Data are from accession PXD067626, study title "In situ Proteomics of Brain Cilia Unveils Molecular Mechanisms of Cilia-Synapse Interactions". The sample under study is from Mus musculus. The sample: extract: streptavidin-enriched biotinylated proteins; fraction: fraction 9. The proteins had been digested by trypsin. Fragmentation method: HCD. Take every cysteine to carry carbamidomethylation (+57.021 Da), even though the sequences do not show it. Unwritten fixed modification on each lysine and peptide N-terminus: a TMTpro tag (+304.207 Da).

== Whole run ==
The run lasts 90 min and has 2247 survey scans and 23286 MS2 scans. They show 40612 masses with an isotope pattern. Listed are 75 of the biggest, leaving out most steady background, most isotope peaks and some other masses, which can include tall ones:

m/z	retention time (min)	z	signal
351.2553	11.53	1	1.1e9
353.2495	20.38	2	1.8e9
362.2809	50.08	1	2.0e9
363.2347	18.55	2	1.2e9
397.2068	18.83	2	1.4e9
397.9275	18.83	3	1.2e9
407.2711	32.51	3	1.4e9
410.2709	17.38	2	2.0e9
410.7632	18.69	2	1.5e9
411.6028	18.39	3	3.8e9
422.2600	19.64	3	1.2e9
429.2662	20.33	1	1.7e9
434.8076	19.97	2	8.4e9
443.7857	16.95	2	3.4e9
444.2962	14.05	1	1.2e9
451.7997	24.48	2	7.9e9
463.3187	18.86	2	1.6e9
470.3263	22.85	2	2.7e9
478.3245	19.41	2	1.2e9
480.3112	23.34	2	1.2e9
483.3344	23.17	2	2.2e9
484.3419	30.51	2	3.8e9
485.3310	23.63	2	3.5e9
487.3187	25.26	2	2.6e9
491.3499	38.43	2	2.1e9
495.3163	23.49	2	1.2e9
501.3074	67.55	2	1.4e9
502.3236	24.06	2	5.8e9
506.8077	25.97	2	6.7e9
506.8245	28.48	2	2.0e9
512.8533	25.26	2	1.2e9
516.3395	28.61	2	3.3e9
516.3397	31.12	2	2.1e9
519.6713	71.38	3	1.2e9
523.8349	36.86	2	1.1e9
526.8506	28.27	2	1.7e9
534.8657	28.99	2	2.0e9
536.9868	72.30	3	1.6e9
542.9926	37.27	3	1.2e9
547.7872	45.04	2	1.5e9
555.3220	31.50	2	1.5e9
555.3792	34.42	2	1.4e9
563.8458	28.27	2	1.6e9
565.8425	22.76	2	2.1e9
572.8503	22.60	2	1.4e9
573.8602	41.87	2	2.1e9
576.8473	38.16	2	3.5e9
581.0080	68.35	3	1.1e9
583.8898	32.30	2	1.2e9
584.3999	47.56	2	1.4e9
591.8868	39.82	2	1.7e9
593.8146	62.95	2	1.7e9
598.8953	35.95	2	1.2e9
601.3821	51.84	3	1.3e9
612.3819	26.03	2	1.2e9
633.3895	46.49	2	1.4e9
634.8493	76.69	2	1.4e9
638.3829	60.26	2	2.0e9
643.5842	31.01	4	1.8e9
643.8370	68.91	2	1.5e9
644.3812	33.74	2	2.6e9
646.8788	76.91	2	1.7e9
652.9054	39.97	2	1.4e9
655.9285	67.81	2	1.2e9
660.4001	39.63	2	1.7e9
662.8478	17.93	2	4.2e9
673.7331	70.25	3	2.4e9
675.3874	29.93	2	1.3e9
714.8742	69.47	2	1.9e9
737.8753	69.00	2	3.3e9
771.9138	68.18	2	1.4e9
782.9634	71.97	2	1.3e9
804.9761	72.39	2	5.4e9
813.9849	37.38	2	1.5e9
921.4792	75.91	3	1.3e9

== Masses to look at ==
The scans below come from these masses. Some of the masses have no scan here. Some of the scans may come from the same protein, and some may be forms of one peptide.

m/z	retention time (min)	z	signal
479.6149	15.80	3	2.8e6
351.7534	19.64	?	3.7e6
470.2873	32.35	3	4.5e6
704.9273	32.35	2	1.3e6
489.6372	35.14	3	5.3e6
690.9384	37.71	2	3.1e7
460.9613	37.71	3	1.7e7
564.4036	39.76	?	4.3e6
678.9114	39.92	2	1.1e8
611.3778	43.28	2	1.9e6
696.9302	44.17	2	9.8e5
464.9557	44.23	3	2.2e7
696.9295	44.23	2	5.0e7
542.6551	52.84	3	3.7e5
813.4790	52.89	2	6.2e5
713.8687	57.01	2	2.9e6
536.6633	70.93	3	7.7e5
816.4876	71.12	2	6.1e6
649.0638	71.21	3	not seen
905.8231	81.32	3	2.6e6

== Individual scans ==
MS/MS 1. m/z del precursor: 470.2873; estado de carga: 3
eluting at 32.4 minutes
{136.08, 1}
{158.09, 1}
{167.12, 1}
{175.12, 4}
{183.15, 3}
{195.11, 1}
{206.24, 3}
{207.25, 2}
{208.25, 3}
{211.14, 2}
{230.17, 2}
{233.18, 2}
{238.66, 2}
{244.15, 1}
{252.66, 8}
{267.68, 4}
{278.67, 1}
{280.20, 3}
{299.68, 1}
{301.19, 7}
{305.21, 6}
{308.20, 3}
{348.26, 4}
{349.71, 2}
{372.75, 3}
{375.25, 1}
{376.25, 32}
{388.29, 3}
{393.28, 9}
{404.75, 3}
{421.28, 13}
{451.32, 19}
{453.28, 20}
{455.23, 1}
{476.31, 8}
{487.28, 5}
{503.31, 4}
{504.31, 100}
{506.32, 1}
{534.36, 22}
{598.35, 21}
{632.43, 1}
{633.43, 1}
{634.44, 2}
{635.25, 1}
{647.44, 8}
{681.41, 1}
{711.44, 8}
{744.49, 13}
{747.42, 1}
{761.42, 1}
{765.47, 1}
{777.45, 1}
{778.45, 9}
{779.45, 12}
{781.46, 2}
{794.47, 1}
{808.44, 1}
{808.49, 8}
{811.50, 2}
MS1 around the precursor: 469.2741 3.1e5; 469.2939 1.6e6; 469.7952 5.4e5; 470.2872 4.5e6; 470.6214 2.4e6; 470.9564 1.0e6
Possible identities:
  AQPPLM[Oxidation]K | 99%
Matched peaks: {"504.31": "b2", "376.25": "b1", "534.36": "y2-CH4SO", "598.35": "y2", "453.28": "y5 2+", "451.32": "y1", "744.49": "y4-CH4SO", "421.28": "y5-CH4SO 2+", "711.44": "y3", "647.44": "y3-CH4SO", "808.49": "y4", "476.31": "a2", "305.21": "tag ion", "487.28": "b2-NH3", "267.68": "y2-CH4SO 2+", "348.26": "a1", "183.15": "int PL-CO", "404.75": "y4 2+", "372.75": "y4-CH4SO 2+", "308.20": "int PPL", "811.50": "b5", "211.14": "int PL", "167.12": "int PP-CO", "299.68": "y2 2+", "195.11": "int PP", "455.23": "int PPLM[Oxidation]", "794.47": "b5-NH3"}

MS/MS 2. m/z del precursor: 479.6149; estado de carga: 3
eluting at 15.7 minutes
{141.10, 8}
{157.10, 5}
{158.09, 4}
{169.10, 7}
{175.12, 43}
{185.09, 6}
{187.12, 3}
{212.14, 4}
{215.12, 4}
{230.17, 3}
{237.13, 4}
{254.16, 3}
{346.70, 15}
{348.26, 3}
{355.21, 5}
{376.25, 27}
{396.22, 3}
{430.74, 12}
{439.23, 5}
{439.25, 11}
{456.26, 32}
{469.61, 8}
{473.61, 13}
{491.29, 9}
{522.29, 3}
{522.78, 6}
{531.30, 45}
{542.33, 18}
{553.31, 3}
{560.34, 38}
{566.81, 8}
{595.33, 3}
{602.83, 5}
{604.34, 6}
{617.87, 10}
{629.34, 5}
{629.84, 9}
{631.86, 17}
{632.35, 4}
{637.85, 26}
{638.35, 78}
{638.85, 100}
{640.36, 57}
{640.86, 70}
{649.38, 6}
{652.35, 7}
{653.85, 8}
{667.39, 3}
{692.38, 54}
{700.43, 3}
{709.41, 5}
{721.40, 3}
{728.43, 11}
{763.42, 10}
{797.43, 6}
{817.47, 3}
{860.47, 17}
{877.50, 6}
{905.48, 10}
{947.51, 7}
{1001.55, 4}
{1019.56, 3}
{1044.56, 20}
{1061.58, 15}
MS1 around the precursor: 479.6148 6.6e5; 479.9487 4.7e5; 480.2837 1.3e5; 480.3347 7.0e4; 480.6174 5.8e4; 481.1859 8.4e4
Possible identities:
  APSPAPRPPSR | 99%
Matched peaks: {"692.38": "y6-NH3", "531.30": "y10 2+", "175.12": "y1", "560.34": "b3", "456.26": "y4", "376.25": "b1", "1044.56": "y10-NH3", "542.33": "b3-H2O", "631.86": "b10 2+", "860.47": "y8-NH3", "346.70": "y6-NH3 2+", "1061.58": "y10", "473.61": "p-H2O 3+", "430.74": "y8-NH3 2+", "439.25": "y8 2+", "728.43": "b5", "763.42": "y7-NH3", "491.29": "b7 2+", "141.10": "int PA-CO", "169.10": "int PA", "947.51": "y9-NH3", "877.50": "y8", "185.09": "int PS", "522.78": "y10-NH3 2+", "157.10": "int PS-CO", "439.23": "y4-NH3", "355.21": "y6 2+", "709.41": "y6", "158.09": "y1-NH3", "348.26": "a1", "595.33": "y5-NH3", "522.29": "y10-H2O 2+", "254.16": "int PR", "700.43": "a5"}

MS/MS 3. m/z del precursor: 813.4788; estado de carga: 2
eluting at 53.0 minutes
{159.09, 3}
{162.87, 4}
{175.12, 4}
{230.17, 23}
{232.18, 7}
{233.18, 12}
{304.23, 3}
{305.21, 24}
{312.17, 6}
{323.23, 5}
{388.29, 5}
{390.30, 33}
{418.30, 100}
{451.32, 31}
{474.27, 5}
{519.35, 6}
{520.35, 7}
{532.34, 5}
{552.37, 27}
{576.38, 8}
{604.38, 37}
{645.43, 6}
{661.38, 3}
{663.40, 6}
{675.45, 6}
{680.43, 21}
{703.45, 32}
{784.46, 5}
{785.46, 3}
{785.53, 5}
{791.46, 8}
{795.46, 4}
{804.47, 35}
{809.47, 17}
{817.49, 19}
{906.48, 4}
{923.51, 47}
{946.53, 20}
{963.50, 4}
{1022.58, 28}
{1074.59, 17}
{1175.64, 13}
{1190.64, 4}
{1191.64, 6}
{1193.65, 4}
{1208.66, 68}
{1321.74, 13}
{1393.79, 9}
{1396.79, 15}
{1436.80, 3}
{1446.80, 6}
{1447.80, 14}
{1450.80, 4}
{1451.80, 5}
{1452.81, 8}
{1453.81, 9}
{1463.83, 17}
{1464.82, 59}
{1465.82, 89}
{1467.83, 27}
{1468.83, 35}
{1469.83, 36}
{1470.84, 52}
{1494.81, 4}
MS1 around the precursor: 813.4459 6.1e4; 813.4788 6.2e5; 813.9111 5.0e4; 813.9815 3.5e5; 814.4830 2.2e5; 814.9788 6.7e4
Possible identities:
  IWVNEQTK | 99%
Matched peaks: {"418.30": "b1", "1208.66": "y7", "923.51": "y5", "604.38": "b2", "804.47": "p-H2O 2+", "390.30": "a1", "703.45": "b3", "451.32": "y1", "1022.58": "y6", "552.37": "y2", "305.21": "tag ion", "680.43": "y3", "946.53": "b5", "817.49": "b4", "809.47": "y4", "1074.59": "b6", "1175.64": "b7", "791.46": "y4-H2O", "576.38": "a2", "663.40": "y3-NH3", "1191.64": "y7-NH3", "675.45": "a3", "906.48": "y5-NH3", "1190.64": "y7-H2O", "159.09": "imm(W)"}

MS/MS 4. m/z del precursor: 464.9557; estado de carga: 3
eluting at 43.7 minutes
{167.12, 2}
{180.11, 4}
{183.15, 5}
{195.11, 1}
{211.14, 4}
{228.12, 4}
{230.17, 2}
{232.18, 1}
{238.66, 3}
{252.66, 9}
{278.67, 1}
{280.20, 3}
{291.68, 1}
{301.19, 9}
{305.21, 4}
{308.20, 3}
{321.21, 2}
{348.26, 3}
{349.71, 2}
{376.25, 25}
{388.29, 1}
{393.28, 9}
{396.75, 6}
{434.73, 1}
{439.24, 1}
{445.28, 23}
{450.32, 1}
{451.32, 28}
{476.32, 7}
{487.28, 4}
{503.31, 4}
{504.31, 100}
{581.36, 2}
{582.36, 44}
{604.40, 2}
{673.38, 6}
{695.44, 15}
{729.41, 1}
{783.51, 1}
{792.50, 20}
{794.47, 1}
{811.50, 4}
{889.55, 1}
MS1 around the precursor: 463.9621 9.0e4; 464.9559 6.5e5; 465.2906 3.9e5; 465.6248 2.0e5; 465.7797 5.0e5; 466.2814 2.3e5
Compared with scan 1, the neutral mass is about 15.99 Da lighter. Shared peaks include scan 1's b1, b2, b5 and y1. Shifted by that mass, divided by the ion's charge: that scan's y2 to 582.36, y2 2+ to 291.68, y3 to 695.44, y4 to 792.50, y4 2+ to 396.75.
Possible identities:
  AQPPLMK | 99%
Matched peaks: {"504.31": "b2", "582.36": "y2", "451.32": "y1", "376.25": "b1", "445.28": "y5 2+", "792.50": "y4", "695.44": "y3", "476.32": "a2", "396.75": "y4 2+", "183.15": "int PL-CO", "487.28": "b2-NH3", "811.50": "b5", "305.21": "tag ion", "211.14": "int PL", "308.20": "int PPL", "348.26": "a1", "167.12": "int PP-CO", "889.55": "y5", "195.11": "int PP", "783.51": "a5", "291.68": "y2 2+", "439.24": "int PPLM", "794.47": "b5-NH3"}

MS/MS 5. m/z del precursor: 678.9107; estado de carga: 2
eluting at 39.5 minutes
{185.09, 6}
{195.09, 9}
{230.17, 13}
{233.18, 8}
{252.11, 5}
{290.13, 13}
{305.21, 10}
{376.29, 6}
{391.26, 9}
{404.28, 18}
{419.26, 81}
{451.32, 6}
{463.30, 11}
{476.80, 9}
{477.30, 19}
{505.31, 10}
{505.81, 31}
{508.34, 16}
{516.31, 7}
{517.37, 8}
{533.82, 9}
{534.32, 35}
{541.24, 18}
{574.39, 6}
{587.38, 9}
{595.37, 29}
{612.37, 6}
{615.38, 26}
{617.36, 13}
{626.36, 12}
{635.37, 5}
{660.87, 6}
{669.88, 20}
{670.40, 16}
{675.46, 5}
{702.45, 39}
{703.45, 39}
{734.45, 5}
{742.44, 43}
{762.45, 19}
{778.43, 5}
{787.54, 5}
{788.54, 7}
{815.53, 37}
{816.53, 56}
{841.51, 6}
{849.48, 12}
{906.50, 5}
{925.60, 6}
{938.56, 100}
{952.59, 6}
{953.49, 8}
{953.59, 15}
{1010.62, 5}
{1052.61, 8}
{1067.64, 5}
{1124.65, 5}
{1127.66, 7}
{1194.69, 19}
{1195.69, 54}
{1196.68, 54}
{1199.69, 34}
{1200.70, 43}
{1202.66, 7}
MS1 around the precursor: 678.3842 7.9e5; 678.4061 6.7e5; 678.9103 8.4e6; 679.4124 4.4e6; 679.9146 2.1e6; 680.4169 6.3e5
Possible identities:
  NPVFSGK | 99%
Matched peaks: {"938.56": "y6", "419.26": "b1", "742.44": "y4", "595.37": "y3", "615.38": "b3", "762.45": "b4", "508.34": "y2", "670.40": "p-NH3 2+", "849.48": "b5", "305.21": "tag ion", "391.26": "a1", "587.38": "a3", "516.31": "b2", "451.32": "y1", "841.51": "y5", "906.50": "b6", "734.45": "a4"}

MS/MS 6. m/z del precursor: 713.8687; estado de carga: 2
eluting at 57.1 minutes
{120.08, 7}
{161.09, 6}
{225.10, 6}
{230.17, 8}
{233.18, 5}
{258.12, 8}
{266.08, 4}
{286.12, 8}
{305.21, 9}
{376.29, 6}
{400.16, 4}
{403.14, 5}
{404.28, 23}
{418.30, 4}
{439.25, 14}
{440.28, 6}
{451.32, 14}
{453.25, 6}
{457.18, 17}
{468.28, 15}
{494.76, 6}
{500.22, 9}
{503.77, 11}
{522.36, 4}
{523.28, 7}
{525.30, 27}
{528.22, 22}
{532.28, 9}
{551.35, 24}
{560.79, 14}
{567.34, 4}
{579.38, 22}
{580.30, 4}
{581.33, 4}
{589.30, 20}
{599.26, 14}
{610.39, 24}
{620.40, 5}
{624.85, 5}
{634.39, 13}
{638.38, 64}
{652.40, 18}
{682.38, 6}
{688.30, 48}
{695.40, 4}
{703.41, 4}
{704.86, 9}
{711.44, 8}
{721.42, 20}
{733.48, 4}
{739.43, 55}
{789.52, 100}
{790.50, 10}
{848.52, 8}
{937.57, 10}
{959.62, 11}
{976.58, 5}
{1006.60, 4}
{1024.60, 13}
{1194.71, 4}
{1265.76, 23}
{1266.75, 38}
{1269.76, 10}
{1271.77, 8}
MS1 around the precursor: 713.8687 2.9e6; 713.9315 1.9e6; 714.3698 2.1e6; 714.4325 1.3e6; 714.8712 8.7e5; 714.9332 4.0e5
Possible identities:
  LTTLGFSHSC | 90%
Matched peaks: {"1024.60": "b7", "790.50": "b5", "937.57": "b6", "305.21": "tag ion", "704.86": "p-H2O 2+", "120.08": "imm(F)", "624.85": "b9 2+", "403.14": "y3", "620.40": "b3", "266.08": "y2", "581.33": "b8 2+", "418.30": "b1", "733.48": "b4"}

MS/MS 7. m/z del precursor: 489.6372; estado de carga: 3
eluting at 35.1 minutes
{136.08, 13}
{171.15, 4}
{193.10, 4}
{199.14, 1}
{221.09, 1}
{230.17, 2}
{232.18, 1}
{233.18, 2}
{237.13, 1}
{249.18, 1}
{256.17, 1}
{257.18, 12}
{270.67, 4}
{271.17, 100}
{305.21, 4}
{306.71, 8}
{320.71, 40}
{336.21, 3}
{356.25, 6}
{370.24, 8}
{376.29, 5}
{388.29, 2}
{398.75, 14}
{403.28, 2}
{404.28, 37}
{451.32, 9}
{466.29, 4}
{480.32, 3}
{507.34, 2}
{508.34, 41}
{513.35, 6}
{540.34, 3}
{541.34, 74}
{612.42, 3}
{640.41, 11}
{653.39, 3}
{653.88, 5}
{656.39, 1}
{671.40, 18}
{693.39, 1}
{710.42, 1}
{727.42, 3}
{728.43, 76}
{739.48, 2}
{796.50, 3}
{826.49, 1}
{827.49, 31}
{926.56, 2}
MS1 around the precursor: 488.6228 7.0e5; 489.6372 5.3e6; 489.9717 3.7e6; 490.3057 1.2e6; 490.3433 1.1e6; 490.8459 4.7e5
Possible identities:
  VHVVGYGK | 99%
Matched peaks: {"271.17": "b2 2+", "728.43": "y4", "541.34": "b2", "508.34": "y2", "320.71": "b3 2+", "404.28": "b1", "827.49": "y5", "671.40": "y3", "398.75": "b5 2+", "136.08": "imm(Y)", "640.41": "b3", "451.32": "y1", "370.24": "b4 2+", "513.35": "a2", "376.29": "a1", "193.10": "int GY-CO", "171.15": "int VV-CO", "305.21": "tag ion", "612.42": "a3", "336.21": "y3 2+", "796.50": "b5", "926.56": "y6", "739.48": "b4", "199.14": "int VV", "221.09": "int GY", "256.17": "int VVG", "237.13": "int HV", "710.42": "y4-H2O"}

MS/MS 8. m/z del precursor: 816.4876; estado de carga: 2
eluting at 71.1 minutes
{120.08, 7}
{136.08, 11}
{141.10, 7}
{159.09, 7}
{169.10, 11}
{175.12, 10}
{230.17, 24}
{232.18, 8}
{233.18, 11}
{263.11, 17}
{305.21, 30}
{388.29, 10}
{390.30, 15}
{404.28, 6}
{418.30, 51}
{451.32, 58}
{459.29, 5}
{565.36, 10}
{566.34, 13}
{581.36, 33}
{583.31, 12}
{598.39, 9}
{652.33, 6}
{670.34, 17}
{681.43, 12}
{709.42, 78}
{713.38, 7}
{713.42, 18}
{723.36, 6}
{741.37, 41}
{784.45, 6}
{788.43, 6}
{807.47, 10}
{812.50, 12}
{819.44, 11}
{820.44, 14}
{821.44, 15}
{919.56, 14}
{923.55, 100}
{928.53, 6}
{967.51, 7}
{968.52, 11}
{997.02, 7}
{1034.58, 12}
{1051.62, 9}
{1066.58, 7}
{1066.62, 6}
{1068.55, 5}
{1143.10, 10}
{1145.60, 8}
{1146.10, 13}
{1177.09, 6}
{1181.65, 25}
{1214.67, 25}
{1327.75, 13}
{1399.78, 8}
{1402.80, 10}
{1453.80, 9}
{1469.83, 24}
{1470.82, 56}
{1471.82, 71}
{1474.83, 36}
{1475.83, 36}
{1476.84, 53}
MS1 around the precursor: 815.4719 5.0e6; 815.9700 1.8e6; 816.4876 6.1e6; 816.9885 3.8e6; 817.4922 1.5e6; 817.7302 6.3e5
Possible identities:
  LYQPLFDK | 99%
Matched peaks: {"923.55": "y5", "709.42": "b3", "451.32": "y1", "418.30": "b1", "581.36": "b2", "305.21": "tag ion", "1214.67": "y7", "1181.65": "b7", "713.42": "y3", "390.30": "a1", "919.56": "b5", "566.34": "y2", "681.43": "a3", "1034.58": "y6-NH3", "136.08": "imm(Y)", "1051.62": "y6", "120.08": "imm(F)", "1066.62": "b6"}

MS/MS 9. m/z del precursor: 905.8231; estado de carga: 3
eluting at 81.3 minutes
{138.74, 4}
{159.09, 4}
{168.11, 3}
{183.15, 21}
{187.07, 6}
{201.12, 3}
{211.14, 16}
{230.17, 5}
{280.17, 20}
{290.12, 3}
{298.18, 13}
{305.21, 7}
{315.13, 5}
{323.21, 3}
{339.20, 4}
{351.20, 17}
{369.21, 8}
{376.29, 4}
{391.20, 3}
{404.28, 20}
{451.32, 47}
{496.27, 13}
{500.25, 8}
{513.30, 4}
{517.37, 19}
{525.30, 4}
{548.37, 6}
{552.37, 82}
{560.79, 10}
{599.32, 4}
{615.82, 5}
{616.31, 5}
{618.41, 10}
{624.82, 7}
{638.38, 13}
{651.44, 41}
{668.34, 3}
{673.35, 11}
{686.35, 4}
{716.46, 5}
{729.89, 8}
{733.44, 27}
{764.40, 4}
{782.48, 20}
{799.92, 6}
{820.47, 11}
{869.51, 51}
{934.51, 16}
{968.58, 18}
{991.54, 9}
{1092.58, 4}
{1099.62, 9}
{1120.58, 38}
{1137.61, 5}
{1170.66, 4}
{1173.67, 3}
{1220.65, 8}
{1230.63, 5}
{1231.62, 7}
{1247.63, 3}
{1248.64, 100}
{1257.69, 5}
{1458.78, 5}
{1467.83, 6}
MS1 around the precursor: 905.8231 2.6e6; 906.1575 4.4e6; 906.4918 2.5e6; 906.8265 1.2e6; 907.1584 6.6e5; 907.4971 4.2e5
Possible identities:
  VLTDSNGEQPLSAMVSMVTK | 99%
Matched peaks: {"1248.64": "b9", "552.37": "y2", "869.51": "y5", "451.32": "y1", "651.44": "y3", "1120.58": "b8", "733.44": "b4", "183.15": "int PL-CO", "280.17": "int PLS-H2O", "404.28": "b1", "782.48": "y4", "517.37": "b2", "968.58": "y6", "211.14": "int PL", "934.51": "b6", "298.18": "int PLS", "820.47": "b5", "618.41": "b3", "1099.62": "y7", "991.54": "b7", "1220.65": "a9", "369.21": "int PLSA", "500.25": "int PLSAM", "305.21": "tag ion", "1231.62": "b9-NH3", "1467.83": "y11", "187.07": "int GE", "1257.69": "y9", "1230.63": "b9-H2O", "1458.78": "b11", "315.13": "int GEQ", "1170.66": "y8", "376.29": "a1", "599.32": "int PLSAMV", "339.20": "int QPL", "1092.58": "a8", "201.12": "int LS", "290.12": "int SAM"}

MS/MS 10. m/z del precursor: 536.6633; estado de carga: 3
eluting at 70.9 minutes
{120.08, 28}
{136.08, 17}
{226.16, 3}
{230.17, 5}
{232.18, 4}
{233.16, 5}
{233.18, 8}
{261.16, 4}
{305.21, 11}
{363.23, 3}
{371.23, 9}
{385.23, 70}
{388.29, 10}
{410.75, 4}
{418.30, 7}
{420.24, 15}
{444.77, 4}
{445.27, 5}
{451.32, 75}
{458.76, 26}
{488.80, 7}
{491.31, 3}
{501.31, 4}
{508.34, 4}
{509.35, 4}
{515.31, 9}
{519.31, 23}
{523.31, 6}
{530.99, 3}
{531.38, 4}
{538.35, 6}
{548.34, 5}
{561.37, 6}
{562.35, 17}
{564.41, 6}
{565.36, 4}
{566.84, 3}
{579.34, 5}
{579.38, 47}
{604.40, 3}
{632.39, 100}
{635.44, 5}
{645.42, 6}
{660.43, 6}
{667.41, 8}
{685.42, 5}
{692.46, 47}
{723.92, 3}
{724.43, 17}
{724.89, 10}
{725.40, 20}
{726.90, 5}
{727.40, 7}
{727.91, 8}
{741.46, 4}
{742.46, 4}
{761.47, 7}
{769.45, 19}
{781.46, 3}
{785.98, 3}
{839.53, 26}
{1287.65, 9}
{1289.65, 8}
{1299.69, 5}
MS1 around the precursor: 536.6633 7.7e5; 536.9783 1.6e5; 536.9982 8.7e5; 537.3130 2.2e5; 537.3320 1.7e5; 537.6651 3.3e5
Possible identities:
  DVLHFLQK | 99%
Matched peaks: {"632.39": "b3", "451.32": "y1", "385.23": "b4 2+", "692.46": "y3", "579.38": "y2", "120.08": "imm(F)", "839.53": "y4", "458.76": "b5 2+", "519.31": "b2", "769.45": "b4", "562.35": "y2-NH3", "420.24": "b1", "305.21": "tag ion", "515.31": "b6 2+", "488.80": "y5 2+", "561.37": "y2-H2O", "579.34": "b7 2+", "233.16": "int FL-CO", "741.46": "a4", "261.16": "int FL", "530.99": "p-NH3 3+", "604.40": "a3", "226.16": "y1 2+", "491.31": "a2"}

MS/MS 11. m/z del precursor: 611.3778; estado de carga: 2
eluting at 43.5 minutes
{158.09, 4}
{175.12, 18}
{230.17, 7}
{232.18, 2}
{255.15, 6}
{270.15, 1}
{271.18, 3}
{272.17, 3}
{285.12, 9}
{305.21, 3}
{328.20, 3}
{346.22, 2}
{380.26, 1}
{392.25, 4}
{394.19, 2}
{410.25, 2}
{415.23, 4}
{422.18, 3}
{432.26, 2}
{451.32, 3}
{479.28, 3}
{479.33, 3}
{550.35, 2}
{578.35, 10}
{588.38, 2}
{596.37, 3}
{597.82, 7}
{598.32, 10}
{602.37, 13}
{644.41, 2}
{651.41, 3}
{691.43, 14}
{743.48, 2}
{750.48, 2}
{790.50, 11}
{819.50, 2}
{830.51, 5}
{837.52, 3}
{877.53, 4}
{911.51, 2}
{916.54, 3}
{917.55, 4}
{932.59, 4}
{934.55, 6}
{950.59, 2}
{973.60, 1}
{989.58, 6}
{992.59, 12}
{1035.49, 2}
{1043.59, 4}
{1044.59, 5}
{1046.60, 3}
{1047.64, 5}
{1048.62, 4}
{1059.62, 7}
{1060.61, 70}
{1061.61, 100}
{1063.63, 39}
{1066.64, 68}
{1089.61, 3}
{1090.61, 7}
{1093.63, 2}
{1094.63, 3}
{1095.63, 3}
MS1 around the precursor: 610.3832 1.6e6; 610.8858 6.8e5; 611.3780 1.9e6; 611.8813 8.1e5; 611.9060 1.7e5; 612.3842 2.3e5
Possible identities:
  SSVLVSGLR | 99%
Matched peaks: {"175.12": "y1", "691.43": "b4", "602.37": "p-H2O 2+", "790.50": "b5", "578.35": "b3", "934.55": "b7", "830.51": "y8", "1047.64": "b8", "392.25": "b1", "877.53": "b6", "158.09": "y1-NH3", "415.23": "y4-NH3", "479.28": "b2", "305.21": "tag ion", "328.20": "y3-NH3", "271.18": "y2-NH3", "916.54": "b7-H2O", "432.26": "y4", "644.41": "y6", "550.35": "a3", "743.48": "y7"}

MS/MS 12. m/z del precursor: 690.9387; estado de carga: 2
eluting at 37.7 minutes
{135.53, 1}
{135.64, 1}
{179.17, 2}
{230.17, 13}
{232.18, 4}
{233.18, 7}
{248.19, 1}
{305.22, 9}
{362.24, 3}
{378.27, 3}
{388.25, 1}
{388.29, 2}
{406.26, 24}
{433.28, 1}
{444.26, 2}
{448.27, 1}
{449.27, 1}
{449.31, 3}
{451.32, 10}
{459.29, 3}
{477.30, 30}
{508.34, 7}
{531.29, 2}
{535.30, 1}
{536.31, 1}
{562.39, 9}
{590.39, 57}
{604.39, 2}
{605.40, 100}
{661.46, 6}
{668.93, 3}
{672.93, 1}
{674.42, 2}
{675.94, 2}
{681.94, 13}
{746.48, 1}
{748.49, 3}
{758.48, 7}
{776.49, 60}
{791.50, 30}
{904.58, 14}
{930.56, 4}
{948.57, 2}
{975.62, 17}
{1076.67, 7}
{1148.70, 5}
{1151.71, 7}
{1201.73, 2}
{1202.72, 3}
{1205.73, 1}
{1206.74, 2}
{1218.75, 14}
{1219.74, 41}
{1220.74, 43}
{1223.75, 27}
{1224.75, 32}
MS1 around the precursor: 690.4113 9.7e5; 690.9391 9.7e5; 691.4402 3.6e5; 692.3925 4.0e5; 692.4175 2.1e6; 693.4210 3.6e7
Possible identities:
  TALVSPGK | 98%
Matched peaks: {"605.40": "y3", "776.49": "b5", "590.39": "b3", "477.30": "b2", "791.50": "y5", "406.26": "b1", "975.62": "y7", "904.58": "y6", "681.94": "p-H2O 2+", "451.32": "y1", "562.39": "a3", "305.22": "tag ion", "758.48": "b5-H2O", "508.34": "y2", "930.56": "b7", "748.49": "a5", "378.27": "a1", "459.29": "b2-H2O", "449.31": "a2", "674.42": "y4-H2O"}

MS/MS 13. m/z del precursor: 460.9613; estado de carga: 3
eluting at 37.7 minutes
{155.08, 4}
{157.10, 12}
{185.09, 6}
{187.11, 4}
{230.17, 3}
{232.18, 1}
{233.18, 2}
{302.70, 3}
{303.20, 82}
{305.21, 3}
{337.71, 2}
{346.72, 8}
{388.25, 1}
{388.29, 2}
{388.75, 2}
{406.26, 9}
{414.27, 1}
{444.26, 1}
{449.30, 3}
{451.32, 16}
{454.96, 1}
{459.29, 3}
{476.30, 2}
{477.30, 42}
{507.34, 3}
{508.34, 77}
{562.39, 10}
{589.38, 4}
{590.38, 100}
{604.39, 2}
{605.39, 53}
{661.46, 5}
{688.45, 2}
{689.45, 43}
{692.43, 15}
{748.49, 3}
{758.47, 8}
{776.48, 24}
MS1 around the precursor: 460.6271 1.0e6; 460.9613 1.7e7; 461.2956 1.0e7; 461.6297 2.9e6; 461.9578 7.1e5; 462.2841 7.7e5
Same neutral mass as scan 12, at another charge and at about the same time. Recurring here: that scan's b1, b2, b3, b5, y1, y2 and y3.
Possible identities:
  TALVSPGK | 99%
Matched peaks: {"590.38": "b3", "303.20": "y3 2+", "508.34": "y2", "605.39": "y3", "689.45": "b4", "477.30": "b2", "776.48": "b5", "451.32": "y1", "692.43": "y4", "157.10": "int SP-CO", "562.39": "a3", "406.26": "b1", "758.47": "b5-H2O", "346.72": "y4 2+", "185.09": "int SP", "661.46": "a4", "155.08": "int PG", "187.11": "int VS", "305.21": "tag ion", "748.49": "a5", "459.29": "b2-H2O", "449.30": "a2", "337.71": "y4-H2O 2+", "454.96": "p-H2O 3+"}

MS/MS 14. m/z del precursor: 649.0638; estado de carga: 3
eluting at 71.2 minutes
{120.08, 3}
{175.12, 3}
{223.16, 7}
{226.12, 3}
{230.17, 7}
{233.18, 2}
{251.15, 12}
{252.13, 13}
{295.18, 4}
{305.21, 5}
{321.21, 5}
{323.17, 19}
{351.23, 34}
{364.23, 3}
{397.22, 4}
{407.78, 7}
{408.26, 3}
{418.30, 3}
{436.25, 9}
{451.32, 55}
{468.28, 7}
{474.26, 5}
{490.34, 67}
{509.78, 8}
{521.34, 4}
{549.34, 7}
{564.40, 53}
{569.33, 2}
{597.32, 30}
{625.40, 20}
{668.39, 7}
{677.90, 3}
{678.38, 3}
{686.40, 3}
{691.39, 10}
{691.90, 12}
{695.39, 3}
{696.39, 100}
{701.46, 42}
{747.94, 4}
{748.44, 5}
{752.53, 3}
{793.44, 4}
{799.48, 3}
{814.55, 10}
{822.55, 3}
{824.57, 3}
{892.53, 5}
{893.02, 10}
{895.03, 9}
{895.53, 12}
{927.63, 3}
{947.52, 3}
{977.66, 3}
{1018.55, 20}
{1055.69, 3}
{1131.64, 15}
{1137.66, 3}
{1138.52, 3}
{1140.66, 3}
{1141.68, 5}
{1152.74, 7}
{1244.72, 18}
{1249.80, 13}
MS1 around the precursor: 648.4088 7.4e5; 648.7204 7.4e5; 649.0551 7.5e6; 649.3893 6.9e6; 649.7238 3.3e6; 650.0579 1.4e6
Possible identities:
  YEVPPGALLHLK | 99%
Matched peaks: {"696.39": "b3", "451.32": "y1", "564.40": "y2", "701.46": "y3", "351.23": "y3 2+", "597.32": "b2", "1018.55": "b7", "625.40": "y9 2+", "323.17": "int PPGA", "1244.72": "b9", "1131.64": "b8", "252.13": "int PPG", "1249.80": "y9", "251.15": "int LH", "691.90": "b10 2+ isotope", "814.55": "y4", "691.39": "b10 2+", "436.25": "int PPGAL", "223.16": "int LH-CO", "1152.74": "y8", "549.34": "int PPGALL", "668.39": "a3", "468.28": "b1", "407.78": "y4 2+", "305.21": "tag ion", "748.44": "b11 2+ isotope", "747.94": "b11 2+", "793.44": "b4", "678.38": "b3-H2O", "226.12": "int PGA", "1055.69": "y7", "364.23": "int LLH", "927.63": "y5", "947.52": "b6", "569.33": "a2"}

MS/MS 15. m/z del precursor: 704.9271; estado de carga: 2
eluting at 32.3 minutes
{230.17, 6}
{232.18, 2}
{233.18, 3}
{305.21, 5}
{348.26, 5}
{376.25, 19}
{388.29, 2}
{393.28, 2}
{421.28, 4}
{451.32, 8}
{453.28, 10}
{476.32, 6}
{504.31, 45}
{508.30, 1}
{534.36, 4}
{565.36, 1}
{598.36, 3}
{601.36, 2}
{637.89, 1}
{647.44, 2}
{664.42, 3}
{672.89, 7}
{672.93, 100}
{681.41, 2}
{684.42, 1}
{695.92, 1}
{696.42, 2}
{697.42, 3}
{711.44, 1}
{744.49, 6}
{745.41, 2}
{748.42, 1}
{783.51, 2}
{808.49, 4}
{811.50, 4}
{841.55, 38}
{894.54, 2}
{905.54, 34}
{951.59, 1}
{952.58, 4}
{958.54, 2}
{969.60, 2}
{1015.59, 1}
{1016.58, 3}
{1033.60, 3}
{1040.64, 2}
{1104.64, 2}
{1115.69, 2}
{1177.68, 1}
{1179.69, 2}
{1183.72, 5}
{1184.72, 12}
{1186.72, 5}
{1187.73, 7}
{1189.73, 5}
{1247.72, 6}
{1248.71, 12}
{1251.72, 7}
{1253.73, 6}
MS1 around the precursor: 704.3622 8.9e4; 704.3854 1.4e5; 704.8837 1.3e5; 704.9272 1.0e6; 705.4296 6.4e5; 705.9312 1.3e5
Same neutral mass as scan 1, at another charge and at about the same time. Shared peaks include that scan's b1, b2, b5, y1, y2, y3, y4 and y5 2+.
Possible identities:
  AQPPLM[Oxidation]K | 99%
Matched peaks: {"672.93": "p-CH4SO 2+", "504.31": "b2", "841.55": "y5-CH4SO", "905.54": "y5", "376.25": "b1", "453.28": "y5 2+", "451.32": "y1", "744.49": "y4-CH4SO", "476.32": "a2", "305.21": "tag ion", "348.26": "a1", "534.36": "y2-CH4SO", "808.49": "y4", "811.50": "b5", "421.28": "y5-CH4SO 2+", "1016.58": "y6-NH3", "598.36": "y2", "1033.60": "y6", "969.60": "y6-CH4SO", "783.51": "a5", "601.36": "b3", "696.42": "p-NH3 2+", "958.54": "b6", "647.44": "y3-CH4SO", "894.54": "b6-CH4SO", "711.44": "y3", "695.92": "p-H2O 2+"}

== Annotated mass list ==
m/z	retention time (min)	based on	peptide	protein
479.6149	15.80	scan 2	APSPAPRPPSR	Gprin1
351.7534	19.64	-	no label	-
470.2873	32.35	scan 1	AQPPLM[Oxidation]K	Actr10
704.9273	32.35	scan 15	AQPPLM[Oxidation]K	Actr10
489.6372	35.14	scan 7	VHVVGYGK	Nrdc
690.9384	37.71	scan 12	TALVSPGK	Gprin1
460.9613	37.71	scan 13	TALVSPGK	Gprin1
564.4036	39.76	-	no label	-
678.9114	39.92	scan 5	NPVFSGK	Gprin1
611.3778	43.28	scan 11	SSVLVSGLR	Uba1
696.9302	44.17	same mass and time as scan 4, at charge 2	AQPPLMK	Actr10
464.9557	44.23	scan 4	AQPPLMK	Actr10
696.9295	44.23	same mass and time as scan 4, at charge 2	AQPPLMK	Actr10
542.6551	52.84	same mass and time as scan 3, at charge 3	IWVNEQTK	Dpp9
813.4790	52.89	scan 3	IWVNEQTK	Dpp9
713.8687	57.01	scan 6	LTTLGFSHSC	Dpp9
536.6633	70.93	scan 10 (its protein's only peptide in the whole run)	DVLHFLQK	Thada (rests on one peptide)
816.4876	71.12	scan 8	LYQPLFDK	Nap1l1 (or a close relative)
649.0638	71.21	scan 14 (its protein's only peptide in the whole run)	YEVPPGALLHLK	Ptprn2 (rests on one peptide)
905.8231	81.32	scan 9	VLTDSNGEQPLSAMVSMVTK	Uba1

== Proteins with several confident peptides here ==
- Scans 2, 5, 12 and 13: 3 peptides of G protein-regulated inducer of neurite outgrowth 1 (Gprin1, Q3UNH4). These scans cover residues 99-105, 515-522 and 762-772 of its 932 residues.
- Scans 3 and 6: 2 peptides of Dipeptidyl peptidase 9 (Dpp9, Q8BVG4). These scans cover residues 503-510 and 540-549 of its 862 residues.
- Scans 9 and 11: 2 peptides of Ubiquitin-like modifier-activating enzyme 1 (Uba1, Q02053). These scans cover residues 73-81 and 207-226 of its 1058 residues.